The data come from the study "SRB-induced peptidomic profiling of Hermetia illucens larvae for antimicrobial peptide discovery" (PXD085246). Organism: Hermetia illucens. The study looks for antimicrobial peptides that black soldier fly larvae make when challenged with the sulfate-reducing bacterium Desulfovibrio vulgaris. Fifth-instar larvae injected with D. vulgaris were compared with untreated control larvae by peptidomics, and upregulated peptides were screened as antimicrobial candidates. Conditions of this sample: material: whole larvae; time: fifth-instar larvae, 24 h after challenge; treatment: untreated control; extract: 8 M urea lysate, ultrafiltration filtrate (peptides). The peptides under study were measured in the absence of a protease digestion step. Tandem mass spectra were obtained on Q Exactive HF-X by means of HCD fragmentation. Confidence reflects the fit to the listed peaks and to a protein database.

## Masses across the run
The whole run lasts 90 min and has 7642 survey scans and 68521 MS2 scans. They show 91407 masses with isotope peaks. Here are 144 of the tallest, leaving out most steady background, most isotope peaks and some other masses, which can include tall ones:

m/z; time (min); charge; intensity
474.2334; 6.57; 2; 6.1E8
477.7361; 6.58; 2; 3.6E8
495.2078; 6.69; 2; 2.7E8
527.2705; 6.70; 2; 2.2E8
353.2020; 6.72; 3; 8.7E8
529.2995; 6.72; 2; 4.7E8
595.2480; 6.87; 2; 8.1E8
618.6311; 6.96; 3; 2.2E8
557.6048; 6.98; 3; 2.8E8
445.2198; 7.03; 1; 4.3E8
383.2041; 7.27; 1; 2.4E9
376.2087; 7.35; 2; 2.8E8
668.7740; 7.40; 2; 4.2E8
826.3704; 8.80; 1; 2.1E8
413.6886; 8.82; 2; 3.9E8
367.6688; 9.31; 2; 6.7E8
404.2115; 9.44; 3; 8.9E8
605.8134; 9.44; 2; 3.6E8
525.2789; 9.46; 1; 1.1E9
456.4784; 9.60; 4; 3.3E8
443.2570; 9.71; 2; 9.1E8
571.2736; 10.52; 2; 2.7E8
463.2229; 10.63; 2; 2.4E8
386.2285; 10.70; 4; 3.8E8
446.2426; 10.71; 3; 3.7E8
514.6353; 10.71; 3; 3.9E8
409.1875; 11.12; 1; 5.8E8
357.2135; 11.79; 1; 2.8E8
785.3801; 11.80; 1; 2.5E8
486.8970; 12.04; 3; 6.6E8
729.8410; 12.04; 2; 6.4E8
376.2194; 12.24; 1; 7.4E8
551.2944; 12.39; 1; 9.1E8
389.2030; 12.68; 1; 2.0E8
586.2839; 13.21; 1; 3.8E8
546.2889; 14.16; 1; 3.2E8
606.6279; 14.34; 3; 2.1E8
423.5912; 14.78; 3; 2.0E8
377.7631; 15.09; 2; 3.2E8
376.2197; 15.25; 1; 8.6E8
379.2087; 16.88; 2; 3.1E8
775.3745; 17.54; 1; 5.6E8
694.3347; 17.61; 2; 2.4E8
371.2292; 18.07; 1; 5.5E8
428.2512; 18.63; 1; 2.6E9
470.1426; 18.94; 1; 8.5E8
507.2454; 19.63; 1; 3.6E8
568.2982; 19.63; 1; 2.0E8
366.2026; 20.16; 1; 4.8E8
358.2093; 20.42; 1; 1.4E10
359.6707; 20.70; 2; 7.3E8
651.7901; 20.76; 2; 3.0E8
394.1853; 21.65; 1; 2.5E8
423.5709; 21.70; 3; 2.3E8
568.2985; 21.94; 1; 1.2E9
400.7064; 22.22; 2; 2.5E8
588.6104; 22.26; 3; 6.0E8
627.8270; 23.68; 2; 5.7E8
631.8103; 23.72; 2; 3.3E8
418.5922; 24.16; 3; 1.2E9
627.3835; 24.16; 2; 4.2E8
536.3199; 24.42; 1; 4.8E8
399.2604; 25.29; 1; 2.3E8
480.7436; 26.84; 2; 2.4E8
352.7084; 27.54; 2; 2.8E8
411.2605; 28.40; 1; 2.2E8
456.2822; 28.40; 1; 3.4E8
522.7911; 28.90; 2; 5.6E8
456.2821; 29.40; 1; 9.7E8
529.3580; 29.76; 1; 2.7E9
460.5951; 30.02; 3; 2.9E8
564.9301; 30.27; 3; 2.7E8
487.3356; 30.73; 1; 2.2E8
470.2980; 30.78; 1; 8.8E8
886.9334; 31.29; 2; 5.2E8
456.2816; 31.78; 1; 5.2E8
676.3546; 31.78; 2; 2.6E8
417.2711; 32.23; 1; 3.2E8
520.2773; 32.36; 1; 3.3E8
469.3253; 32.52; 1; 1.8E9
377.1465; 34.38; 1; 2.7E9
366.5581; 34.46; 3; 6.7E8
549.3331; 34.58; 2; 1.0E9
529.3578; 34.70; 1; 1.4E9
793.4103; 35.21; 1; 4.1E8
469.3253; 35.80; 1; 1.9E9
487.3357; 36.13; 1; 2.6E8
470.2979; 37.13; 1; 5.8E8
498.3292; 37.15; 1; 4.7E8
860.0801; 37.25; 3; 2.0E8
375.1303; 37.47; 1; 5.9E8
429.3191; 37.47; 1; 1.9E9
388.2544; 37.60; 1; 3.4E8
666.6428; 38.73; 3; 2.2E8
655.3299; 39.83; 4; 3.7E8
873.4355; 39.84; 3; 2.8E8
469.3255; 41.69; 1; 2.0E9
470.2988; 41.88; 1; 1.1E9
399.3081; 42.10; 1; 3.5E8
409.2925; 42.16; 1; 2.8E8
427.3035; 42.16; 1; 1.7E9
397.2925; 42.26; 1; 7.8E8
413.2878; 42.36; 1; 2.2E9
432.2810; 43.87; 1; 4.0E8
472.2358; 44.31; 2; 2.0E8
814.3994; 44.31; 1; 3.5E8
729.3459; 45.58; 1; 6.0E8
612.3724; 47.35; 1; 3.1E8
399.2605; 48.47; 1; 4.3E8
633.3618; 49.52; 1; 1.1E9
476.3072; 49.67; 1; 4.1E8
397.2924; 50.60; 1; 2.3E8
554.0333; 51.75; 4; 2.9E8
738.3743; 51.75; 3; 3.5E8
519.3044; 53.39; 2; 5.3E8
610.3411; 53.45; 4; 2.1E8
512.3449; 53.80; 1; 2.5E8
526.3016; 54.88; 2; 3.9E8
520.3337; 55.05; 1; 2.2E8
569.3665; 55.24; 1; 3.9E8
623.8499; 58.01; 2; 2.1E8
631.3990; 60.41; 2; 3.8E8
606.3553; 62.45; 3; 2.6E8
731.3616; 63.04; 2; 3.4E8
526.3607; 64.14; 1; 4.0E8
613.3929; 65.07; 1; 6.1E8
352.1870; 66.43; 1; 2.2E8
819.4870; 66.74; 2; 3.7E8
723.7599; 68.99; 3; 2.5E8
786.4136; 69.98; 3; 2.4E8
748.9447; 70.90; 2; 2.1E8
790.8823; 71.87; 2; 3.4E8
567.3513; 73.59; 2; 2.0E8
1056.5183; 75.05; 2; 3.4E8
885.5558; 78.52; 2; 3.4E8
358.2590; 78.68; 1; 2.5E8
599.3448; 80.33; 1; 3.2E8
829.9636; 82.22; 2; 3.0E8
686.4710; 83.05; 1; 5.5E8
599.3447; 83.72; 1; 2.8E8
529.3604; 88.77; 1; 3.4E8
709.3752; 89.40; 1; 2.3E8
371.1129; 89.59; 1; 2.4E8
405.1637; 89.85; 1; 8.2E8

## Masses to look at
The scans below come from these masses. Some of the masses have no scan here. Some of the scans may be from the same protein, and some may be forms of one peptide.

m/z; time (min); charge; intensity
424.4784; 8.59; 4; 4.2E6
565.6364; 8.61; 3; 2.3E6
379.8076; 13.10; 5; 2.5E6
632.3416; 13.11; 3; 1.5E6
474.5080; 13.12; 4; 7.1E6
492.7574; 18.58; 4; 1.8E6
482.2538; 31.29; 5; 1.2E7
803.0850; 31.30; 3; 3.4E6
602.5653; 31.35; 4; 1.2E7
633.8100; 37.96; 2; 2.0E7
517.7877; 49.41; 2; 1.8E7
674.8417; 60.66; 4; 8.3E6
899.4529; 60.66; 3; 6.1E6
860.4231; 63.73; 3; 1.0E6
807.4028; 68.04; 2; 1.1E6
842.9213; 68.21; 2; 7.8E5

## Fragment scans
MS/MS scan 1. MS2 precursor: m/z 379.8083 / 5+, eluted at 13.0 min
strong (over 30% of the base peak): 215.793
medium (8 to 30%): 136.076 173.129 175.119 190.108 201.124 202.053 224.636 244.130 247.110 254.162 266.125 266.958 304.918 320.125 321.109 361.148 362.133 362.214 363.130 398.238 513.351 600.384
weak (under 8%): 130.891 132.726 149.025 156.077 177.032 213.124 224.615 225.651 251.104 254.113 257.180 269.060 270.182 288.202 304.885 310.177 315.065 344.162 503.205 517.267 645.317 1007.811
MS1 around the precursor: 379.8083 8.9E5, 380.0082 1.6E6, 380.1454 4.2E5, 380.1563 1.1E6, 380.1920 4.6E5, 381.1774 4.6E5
Best hit: SLKGSDDIRAHDSPKIR (prob. 0.90)
From: Myofilin (HERILL_LOCUS15006, A0A7R8V4S6)
Peak labels:
a2+: 173.129
y10+++: 398.238
y4+: 513.351
b2+: 201.124
y5+: 600.384
y1+: 175.119
y2+: 288.202
y4++: 257.180

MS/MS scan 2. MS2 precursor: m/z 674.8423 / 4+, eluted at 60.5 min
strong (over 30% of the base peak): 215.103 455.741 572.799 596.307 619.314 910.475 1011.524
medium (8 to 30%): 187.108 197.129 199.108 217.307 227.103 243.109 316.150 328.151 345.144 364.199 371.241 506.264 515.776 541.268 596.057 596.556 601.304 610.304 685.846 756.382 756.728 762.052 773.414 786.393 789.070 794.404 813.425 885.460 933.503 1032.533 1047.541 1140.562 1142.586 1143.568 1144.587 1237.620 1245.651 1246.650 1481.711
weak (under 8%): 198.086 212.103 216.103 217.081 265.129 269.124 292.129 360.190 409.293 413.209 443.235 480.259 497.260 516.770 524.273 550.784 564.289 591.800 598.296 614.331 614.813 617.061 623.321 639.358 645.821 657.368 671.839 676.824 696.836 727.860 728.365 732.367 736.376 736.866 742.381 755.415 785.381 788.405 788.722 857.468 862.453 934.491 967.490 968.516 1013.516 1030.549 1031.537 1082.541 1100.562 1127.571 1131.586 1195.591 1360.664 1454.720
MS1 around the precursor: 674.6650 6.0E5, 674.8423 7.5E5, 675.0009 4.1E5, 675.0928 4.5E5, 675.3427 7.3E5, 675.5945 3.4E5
Best hit: VDTPPNFRSIFANPETPAERITSH (prob. 0.99)
From: Myofilin (HERILL_LOCUS15006, A0A7R8V4S6)
Peak labels:
y8+: 910.475
b2+: 215.103
y11++: 619.314
y9+: 1011.524
y8++: 455.741
y5-NH3+: 596.307
y11+: 1237.620
a2+: 187.108
y9++: 506.264
PET internal: 328.151
PE internal: 227.103
y21+++: 794.404
y21++++: 596.057
y20++: 1142.586
TP internal: 199.108
y20+++: 762.052
y7+: 813.425
b3+: 316.150
y2+: 243.109
y10+: 1140.562
y11-H2O++: 610.304
b4+: 413.209
DT internal: 217.081
PN internal: 212.103
y6+: 742.381
b10+: 1127.571
y14++: 785.381
b10++: 564.289
y9-H2O++: 497.260
Further peaks fit a co-eluting peptide: RTIPNGM[Oxidation]VFYQSAPVYY, 3+, precursor 674.67. Ions: y2+ 345.144, b3+ 371.241, y4+ 541.268, b6+ 639.358, b7+ 786.393, b8+ 885.460, b9+ 1032.533, b10+ 1195.591

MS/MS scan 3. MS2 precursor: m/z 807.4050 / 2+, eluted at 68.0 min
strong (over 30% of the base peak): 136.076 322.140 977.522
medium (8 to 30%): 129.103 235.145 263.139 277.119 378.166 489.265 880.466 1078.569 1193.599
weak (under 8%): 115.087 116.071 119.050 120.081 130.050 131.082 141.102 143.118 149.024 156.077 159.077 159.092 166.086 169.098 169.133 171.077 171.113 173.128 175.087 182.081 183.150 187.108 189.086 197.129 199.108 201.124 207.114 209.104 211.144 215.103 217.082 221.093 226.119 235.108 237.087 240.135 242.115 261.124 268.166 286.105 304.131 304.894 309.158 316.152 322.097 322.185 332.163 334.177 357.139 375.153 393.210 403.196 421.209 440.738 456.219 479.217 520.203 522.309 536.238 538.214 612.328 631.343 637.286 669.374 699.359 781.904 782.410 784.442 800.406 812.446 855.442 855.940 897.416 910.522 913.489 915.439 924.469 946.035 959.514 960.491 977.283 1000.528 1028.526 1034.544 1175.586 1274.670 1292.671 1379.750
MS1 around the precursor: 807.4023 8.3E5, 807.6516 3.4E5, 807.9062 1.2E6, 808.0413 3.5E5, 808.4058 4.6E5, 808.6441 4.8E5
Best hit: SAYVDTPPNFRSIF (prob. 0.99)
From: Myofilin (HERILL_LOCUS15006, A0A7R8V4S6)
Peak labels:
imm(Y): 136.076
y8+: 977.522
b3+: 322.140
y10+: 1193.599
y9+: 1078.569
YV-CO internal: 235.145
y8++: 489.265
y7+: 880.466
YVD internal: 378.166
YV internal: 263.139
b2+: 159.077
y11+: 1292.671
y8-NH3+: 960.491
DT internal: 217.082
imm(F): 120.081
a2+: 131.082
VDT internal: 316.152
b4+: 421.209
y10-H2O+: 1175.586
AY internal: 235.108
DT-CO internal: 189.086
y5+: 669.374
SI internal: 201.124
TP-CO internal: 171.113
y4+: 522.309
b3-H2O+: 304.131
b6+: 637.286
AYV internal: 334.177
VD internal: 215.103
SI-CO internal: 173.128
YVDT internal: 479.217
PPNFRS internal: 699.359
AY-CO internal: 207.114
PPNFR internal: 612.328
TP internal: 199.108
b5+: 536.238
y1+: 166.086
b4-H2O+: 403.196
PPN internal: 309.158
y8-H2O+: 959.514
VD-CO internal: 187.108
y7++: 440.738

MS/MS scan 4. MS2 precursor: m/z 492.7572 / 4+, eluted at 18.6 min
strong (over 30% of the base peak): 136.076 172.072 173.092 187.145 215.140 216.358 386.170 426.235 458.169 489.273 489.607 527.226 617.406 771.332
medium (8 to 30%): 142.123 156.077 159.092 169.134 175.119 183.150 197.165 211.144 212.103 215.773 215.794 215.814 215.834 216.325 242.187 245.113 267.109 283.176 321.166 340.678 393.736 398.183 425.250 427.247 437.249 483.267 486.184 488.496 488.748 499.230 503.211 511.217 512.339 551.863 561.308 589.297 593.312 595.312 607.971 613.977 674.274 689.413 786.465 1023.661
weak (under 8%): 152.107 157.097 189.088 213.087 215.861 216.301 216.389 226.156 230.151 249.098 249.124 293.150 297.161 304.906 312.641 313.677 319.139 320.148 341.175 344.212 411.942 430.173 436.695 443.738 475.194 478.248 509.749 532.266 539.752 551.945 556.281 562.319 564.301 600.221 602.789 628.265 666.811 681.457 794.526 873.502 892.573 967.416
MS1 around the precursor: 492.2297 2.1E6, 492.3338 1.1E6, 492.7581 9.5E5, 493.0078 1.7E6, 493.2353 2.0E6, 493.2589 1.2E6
Best hit: KGSDDIRAHDSPKIRSW (prob. 0.90)
From: Myofilin (HERILL_LOCUS15006, A0A7R8V4S6)
Peak labels:
y12+++ iso1: 489.607
y12+++: 489.273
y16+++: 613.977
y7++: 437.249
y6+: 786.465
y6++: 393.736
y5+: 689.413
b5-NH3+: 486.184
b5+: 503.211
imm(W): 159.092
b10-NH3++: 539.752
y7+: 873.502

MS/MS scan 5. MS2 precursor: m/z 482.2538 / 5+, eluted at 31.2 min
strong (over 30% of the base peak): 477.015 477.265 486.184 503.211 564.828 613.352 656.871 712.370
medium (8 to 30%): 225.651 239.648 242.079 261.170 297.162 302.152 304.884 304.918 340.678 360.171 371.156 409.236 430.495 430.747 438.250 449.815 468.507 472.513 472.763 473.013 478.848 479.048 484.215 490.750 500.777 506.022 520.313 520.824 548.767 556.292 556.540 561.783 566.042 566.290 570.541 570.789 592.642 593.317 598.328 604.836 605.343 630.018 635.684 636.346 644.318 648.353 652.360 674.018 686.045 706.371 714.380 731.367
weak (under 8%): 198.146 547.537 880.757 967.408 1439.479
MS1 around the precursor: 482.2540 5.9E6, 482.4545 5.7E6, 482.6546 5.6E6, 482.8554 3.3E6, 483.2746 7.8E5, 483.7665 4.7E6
Compared with scan 4, the neutral mass is about 439.23 Da heavier. Shared peaks include that scan's b5+. Shifted by that mass, divided by the ion's charge: that scan's y6++ to 613.352 (y9++ here), y7++ to 656.871 (y10++ here), y12+++ to 635.684 (y15+++ here).
Best hit: KGSDDIRAHDSPKIRSWRPW (prob. 0.99)
From: Myofilin (HERILL_LOCUS15006, A0A7R8V4S6)
Peak labels:
y9++: 613.352
y10++: 656.871
b5-NH3+: 486.184
y8++: 564.828
b5+: 503.211
y17+++: 712.370
y10+++: 438.250
y9+++: 409.236
parent-NH3^5: 478.848
y11++: 714.380
y7++: 500.777
y15+++: 635.684
y2+: 302.152
y16+++: 674.018
y9-NH3++ iso1: 605.343
b4-NH3+: 371.156
parent-NH3^5 iso1: 479.048
y9-NH3++: 604.836
y4+: 644.318
y10-NH3++: 648.353
y5+: 731.367
b9++: 490.750

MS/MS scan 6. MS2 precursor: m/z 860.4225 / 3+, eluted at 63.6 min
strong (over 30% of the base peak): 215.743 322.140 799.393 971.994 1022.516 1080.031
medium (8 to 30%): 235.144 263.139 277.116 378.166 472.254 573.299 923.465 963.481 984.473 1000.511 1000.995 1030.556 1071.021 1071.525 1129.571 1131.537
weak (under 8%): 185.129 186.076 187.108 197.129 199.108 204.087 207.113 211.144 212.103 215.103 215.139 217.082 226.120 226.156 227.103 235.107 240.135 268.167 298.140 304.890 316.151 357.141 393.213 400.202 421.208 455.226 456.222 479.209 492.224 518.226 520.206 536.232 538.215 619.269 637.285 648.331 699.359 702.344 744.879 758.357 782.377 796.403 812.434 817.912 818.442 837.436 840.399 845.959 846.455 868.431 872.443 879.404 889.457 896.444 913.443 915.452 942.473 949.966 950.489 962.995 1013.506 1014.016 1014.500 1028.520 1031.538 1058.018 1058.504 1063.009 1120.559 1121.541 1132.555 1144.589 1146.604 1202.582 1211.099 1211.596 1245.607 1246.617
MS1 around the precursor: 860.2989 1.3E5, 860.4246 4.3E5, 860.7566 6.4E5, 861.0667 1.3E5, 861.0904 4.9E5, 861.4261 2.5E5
Compared with scan 3, this peptide measures about 965.45 Da heavier. The peaks in common include scan 3's b3+, b4+, b5+ and b6+. Shifted by that mass, divided by the ion's charge: that scan's y1+ to 1131.537 (y10+ here), y7++ to 923.465 (y16++ here), y8++ to 971.994 (y17++ here).
Best hit: SAYVDTPPNFRSIFANPETPAER (prob. 0.99)
From: Myofilin (HERILL_LOCUS15006, A0A7R8V4S6)
Peak labels:
y17++: 971.994
y18++: 1022.516
y19++: 1080.031
b3+: 322.140
y7+: 799.393
y20++: 1129.571
YV-CO internal: 235.144
y19-NH3++: 1071.525
y5+: 573.299
y17-NH3++: 963.481
y16++: 923.465
YVD internal: 378.166
y19-H2O++: 1071.021
y10+: 1131.537
y4+: 472.254
y9+: 984.473
YV internal: 263.139
DT internal: 217.082
y8+: 913.443
VDT internal: 316.151
b4+: 421.208
y18-NH3++: 1014.016
y21++ iso1: 1211.596
b6+: 637.285
y7++: 400.202
y20-H2O++: 1120.559
y4-NH3+: 455.226
PE internal: 227.103
a4+: 393.213
AY internal: 235.107
TP internal: 199.108
y17-H2O++: 962.995
b5+: 536.232
y21++: 1211.099
y22++: 1246.617
y21-NH3++: 1202.582
y6+: 702.344
VD-CO internal: 187.108
y7-NH3+: 782.377
VD internal: 215.103
y14++: 817.912
y18-H2O++: 1013.506
AY-CO internal: 207.113
PN internal: 212.103
PAE internal: 298.140
b5-H2O+: 518.226
PPNFRS internal: 699.359
PPNF internal: 456.222
b6-H2O+: 619.269

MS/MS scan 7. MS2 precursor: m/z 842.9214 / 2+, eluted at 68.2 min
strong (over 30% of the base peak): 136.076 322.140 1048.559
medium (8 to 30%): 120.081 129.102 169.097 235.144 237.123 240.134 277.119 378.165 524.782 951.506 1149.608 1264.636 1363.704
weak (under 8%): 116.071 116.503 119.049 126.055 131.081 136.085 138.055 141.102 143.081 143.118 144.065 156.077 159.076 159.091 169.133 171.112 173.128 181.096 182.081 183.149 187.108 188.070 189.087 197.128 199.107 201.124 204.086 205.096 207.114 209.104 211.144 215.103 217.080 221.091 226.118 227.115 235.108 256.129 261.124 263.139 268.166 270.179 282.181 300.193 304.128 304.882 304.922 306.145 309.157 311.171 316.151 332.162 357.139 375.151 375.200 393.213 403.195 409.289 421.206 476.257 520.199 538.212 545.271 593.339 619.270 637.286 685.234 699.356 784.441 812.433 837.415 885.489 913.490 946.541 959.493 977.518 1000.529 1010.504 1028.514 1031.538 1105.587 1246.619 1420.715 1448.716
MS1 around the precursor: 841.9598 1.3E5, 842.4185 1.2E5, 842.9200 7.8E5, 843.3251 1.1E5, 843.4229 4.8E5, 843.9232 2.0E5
Compared with scan 3, the neutral mass is about 71.03 Da heavier. The peaks in common include that scan's b2+, b3+, b4+ and b6+. Shifted by that mass, divided by the ion's charge: scan 3's y1+ to 237.123 (y2+ here), y4+ to 593.339 (y5+ here), y7+ to 951.506 (y8+ here), y7++ to 476.257 (y8++ here), y8+ to 1048.559 (y9+ here).
Best hit: SAYVDTPPNFRSIFA (prob. 0.99)
From: Myofilin (HERILL_LOCUS15006, A0A7R8V4S6)
Peak labels:
imm(Y): 136.076
y9+: 1048.559
b3+: 322.140
y11+: 1264.636
y10+: 1149.608
imm(F): 120.081
y9++: 524.782
YV-CO internal: 235.144
y8+: 951.506
YVD internal: 378.165
y12+: 1363.704
y2+: 237.123
YV internal: 263.139
b2+: 159.076
b4+: 421.206
y11-H2O+: 1246.619
DT internal: 217.080
y9-NH3+: 1031.538
a2+: 131.081
VDT internal: 316.151
AY internal: 235.108
b3-H2O+: 304.128
a13+: 1420.715
VD-CO internal: 187.108
b4-H2O+: 403.195
a4+: 393.213
TP-CO internal: 171.112
VD internal: 215.103
b6+: 637.286
AY-CO internal: 207.114
TP internal: 199.107
y5+: 593.339
PPNFRS internal: 699.356
y8++: 476.257
b6-H2O+: 619.270
SI-CO internal: 173.128
TP-H2O internal: 181.096
SI internal: 201.124
b13+: 1448.716
DT-CO internal: 189.087
PPN internal: 309.157

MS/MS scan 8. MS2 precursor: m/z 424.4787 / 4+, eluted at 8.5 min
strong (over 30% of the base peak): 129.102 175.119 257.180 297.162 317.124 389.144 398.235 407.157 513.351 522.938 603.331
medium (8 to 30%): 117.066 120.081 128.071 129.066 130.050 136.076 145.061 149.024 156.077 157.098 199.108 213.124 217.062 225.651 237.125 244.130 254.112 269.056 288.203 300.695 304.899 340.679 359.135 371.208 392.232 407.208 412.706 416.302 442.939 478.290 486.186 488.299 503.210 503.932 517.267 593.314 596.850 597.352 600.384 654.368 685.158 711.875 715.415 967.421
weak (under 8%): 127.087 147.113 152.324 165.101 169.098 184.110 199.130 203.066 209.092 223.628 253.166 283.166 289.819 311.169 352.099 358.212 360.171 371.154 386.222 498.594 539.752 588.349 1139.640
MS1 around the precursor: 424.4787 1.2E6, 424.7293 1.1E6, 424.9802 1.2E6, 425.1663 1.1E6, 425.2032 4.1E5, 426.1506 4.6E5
Compared with scan 1, this peptide measures about 200.12 Da lighter. Recurring here: scan 1's y1+, y2+, y4+, y4++, y5+ and y10+++.
Best hit: KGSDDIRAHDSPKIR (prob. 0.99)
From: Myofilin (HERILL_LOCUS15006, A0A7R8V4S6)
Peak labels:
y10+++: 398.235
y4+: 513.351
y4++: 257.180
y14+++: 522.938
y1+: 175.119
y5++: 300.695
y3+: 416.302
y5+: 600.384
b5+: 503.210
b5-NH3+: 486.186
y12++: 711.875
y13+++: 503.932
y2+: 288.203
y10++ iso1: 597.352
y6+: 715.415
y10++: 596.850
y11++: 654.368
IRAH internal: 478.290
b2-NH3+: 169.098
y6++: 358.212
b4-NH3+: 371.154
b10-NH3++: 539.752

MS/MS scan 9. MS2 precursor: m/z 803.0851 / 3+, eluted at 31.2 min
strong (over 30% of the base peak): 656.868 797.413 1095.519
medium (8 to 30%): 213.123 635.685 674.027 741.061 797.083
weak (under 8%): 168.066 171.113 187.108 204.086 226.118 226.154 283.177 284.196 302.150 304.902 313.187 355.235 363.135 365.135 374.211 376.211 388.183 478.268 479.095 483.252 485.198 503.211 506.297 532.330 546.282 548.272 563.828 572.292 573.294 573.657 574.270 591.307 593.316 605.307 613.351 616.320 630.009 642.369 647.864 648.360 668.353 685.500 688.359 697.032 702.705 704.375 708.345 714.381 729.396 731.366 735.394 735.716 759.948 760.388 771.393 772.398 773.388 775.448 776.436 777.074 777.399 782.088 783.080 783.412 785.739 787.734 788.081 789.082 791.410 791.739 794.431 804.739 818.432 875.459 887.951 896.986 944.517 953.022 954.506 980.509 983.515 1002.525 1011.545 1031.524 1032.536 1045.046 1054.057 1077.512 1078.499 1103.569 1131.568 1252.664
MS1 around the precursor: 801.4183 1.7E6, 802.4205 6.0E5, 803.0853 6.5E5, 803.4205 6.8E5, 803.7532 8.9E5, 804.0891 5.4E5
The same neutral mass as scan 5, in a different charge state and at about the same time. Recurring here: scan 5's b5+, y2+, y5+, y9++, y10++ and y11++.
Best hit: KGSDDIRAHDSPKIRSWRPW (prob. 0.90)
From: Myofilin (HERILL_LOCUS15006, A0A7R8V4S6)
Peak labels:
y10++: 656.868
b10+: 1095.519
parent-NH3+++: 797.413
parent-H2O+++: 797.083
y2+: 302.150
y10-NH3++: 648.360
y13++: 818.432
b5+: 503.211
y15++: 953.022
b10-NH3+: 1078.499
y19-NH3++: 1131.568
y5+: 731.366
y19+++: 760.388
b7+: 772.398
y10-H2O++: 647.864
b5-H2O+: 485.198
b18-NH3++: 1045.046
y9++: 613.351
y15-NH3++: 944.517
b10-H2O+: 1077.512
y11++: 714.381
b4+: 388.183
y7-NH3+: 983.515
SPK internal: 313.187
PK internal: 226.154

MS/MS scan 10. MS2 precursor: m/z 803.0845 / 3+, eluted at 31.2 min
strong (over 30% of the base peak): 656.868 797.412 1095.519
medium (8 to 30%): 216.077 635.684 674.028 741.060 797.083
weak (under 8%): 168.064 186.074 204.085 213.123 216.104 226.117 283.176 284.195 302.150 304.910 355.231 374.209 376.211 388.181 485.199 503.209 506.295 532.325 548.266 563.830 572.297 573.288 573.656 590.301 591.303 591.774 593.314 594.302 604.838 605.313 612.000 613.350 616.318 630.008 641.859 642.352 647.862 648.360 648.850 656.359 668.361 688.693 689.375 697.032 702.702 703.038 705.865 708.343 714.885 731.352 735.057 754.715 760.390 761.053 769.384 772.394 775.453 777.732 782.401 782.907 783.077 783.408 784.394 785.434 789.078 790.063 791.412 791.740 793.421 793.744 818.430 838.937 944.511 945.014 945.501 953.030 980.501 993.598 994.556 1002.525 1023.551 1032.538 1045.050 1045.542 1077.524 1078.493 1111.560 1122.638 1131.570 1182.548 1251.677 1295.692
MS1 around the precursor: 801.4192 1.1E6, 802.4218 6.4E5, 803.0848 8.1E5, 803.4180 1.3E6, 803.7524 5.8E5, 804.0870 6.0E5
Same neutral mass as scan 5, at another charge and at about the same time. The peaks in common include scan 5's b5+, y2+, y5+, y9++ and y10++.
Best hit: KGSDDIRAHDSPKIRSWRPW (prob. 0.99)
From: Myofilin (HERILL_LOCUS15006, A0A7R8V4S6)
Peak labels:
y10++: 656.868
b10+: 1095.519
parent-NH3+++: 797.412
parent-H2O+++: 797.083
y2+: 302.150
b5+: 503.209
y15++: 953.030
y10-NH3++: 648.360
y13++: 818.430
y5+: 731.352
y9++: 613.350
b4+: 388.181
b10-NH3+: 1078.493
y19-NH3++: 1131.570
b10++: 548.266
b5-H2O+: 485.199
y12++: 782.907
y15-NH3++ iso1: 945.014
b7+: 772.394
y10-H2O++: 647.862
y11-NH3++: 705.865
y15-NH3++: 944.511
b9+: 980.501
b10-H2O+: 1077.524
y10-NH3+: 1295.692
b15++: 838.937
b11++: 591.774
b18-NH3++: 1045.050
y9-NH3++: 604.838
y18++: 1111.560
b11+: 1182.548

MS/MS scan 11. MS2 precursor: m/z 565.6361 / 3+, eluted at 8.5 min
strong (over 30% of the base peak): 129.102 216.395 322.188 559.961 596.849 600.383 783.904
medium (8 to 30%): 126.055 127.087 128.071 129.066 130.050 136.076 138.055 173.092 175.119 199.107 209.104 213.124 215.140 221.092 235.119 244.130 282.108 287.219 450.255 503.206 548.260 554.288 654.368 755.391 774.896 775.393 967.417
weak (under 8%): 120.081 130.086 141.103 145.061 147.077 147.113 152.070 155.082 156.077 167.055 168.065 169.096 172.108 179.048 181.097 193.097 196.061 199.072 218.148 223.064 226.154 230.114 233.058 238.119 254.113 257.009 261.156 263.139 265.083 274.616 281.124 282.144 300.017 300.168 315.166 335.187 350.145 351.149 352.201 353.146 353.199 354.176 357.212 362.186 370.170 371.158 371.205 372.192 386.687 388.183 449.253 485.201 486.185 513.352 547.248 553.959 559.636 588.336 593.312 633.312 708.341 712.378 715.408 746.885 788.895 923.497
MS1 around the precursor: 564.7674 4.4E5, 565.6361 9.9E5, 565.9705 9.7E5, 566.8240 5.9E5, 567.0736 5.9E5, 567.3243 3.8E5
Same neutral mass as scan 8, in a different charge state and at about the same time. Recurring here: that scan's b5+, y1+, y4+, y5+, y6+, y10++ and y11++.
Best hit: KGSDDIRAHDSPKIR (prob. 0.99)
From: Myofilin (HERILL_LOCUS15006, A0A7R8V4S6)
Peak labels:
y14++: 783.904
y10++: 596.849
y5+: 600.383
parent-NH3+++: 559.961
y1+: 175.119
y13++: 755.391
y14-NH3++: 775.393
b10++: 548.260
b5+: 503.206
y11++: 654.368
y14-H2O++: 774.896
y4+: 513.352
y10-NH3++: 588.336
b5-NH3+: 486.185
b4-H2O+: 370.170
b4-NH3+: 371.158
b2-NH3+: 169.096
y6+: 715.408
b5-H2O+: 485.201
y13-NH3++: 746.885
parent-H2O+++: 559.636
b4+: 388.183
y8+: 923.497

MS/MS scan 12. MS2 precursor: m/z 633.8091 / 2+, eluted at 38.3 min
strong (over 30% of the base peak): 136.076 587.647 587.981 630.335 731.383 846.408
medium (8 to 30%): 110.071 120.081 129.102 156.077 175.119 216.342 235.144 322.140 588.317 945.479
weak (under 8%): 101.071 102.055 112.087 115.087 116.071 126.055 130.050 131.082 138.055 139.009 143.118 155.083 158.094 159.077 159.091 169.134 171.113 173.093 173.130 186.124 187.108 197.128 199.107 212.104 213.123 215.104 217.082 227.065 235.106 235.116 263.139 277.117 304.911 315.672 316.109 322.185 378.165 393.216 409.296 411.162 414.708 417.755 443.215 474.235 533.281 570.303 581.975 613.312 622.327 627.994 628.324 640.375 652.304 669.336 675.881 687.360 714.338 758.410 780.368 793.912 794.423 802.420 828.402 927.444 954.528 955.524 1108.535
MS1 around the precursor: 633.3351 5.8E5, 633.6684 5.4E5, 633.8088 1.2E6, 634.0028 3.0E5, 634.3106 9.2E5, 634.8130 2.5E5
Compared with scan 3, this peptide measures about 347.19 Da lighter. The peaks in common include that scan's b2+ and b3+. Moved by the same mass, divided by the ion's charge: scan 3's y4+ to 175.119 (y1+ here), y5+ to 322.185 (y2+ here), y7+ to 533.281 (y4+ here), y8+ to 630.335 (y5+ here), y8++ to 315.672 (y5++ here).
Best hit: SAYVDTPPNFR (prob. 0.99)
From: Myofilin (HERILL_LOCUS15006, A0A7R8V4S6)
Peak labels:
imm(Y): 136.076
y5+: 630.335
y6+: 731.383
y7+: 846.408
b3+: 322.140
YV-CO internal: 235.144
y8+: 945.479
imm(F): 120.081
y1+: 175.119
b2+: 159.077
a2+: 131.082
YVD internal: 378.165
y4+: 533.281
y5-NH3+: 613.312
YV internal: 263.139
y7-H2O+: 828.402
PN internal: 212.104
DT internal: 217.082
y5++: 315.672
AY internal: 235.106
y2+: 322.185
y9+: 1108.535
imm(R-NH3): 112.087
TP internal: 199.107
y7-H2O++: 414.708
VD internal: 215.104
TP-CO internal: 171.113
VD-CO internal: 187.108
y1-NH3+: 158.094

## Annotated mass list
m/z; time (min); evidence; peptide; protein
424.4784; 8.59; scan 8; KGSDDIRAHDSPKIR; Myofilin (A0A7R8V4S6)
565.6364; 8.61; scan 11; KGSDDIRAHDSPKIR; Myofilin (A0A7R8V4S6)
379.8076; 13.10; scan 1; SLKGSDDIRAHDSPKIR; Myofilin (A0A7R8V4S6)
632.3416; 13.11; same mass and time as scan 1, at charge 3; SLKGSDDIRAHDSPKIR; Myofilin (A0A7R8V4S6)
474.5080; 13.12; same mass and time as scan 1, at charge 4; SLKGSDDIRAHDSPKIR; Myofilin (A0A7R8V4S6)
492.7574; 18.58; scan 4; KGSDDIRAHDSPKIRSW; Myofilin (A0A7R8V4S6)
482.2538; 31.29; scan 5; KGSDDIRAHDSPKIRSWRPW; Myofilin (A0A7R8V4S6)
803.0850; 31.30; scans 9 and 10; KGSDDIRAHDSPKIRSWRPW; Myofilin (A0A7R8V4S6)
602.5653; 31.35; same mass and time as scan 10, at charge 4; KGSDDIRAHDSPKIRSWRPW; Myofilin (A0A7R8V4S6)
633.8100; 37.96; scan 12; SAYVDTPPNFR; Myofilin (A0A7R8V4S6)
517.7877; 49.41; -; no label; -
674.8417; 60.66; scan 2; VDTPPNFRSIFANPETPAERITSH; Myofilin (A0A7R8V4S6)
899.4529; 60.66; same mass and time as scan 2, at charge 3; VDTPPNFRSIFANPETPAERITSH; Myofilin (A0A7R8V4S6)
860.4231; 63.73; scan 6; SAYVDTPPNFRSIFANPETPAER; Myofilin (A0A7R8V4S6)
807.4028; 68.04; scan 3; SAYVDTPPNFRSIF; Myofilin (A0A7R8V4S6)
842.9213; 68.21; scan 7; SAYVDTPPNFRSIFA; Myofilin (A0A7R8V4S6)

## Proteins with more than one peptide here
- Scans 1, 2, 3, 4, 5, 6, 7, 8, 9, 10, 11 and 12: 9 peptides of Myofilin (HERILL_LOCUS15006, A0A7R8V4S6). These scans cover residues 28-76 of its 345 residues.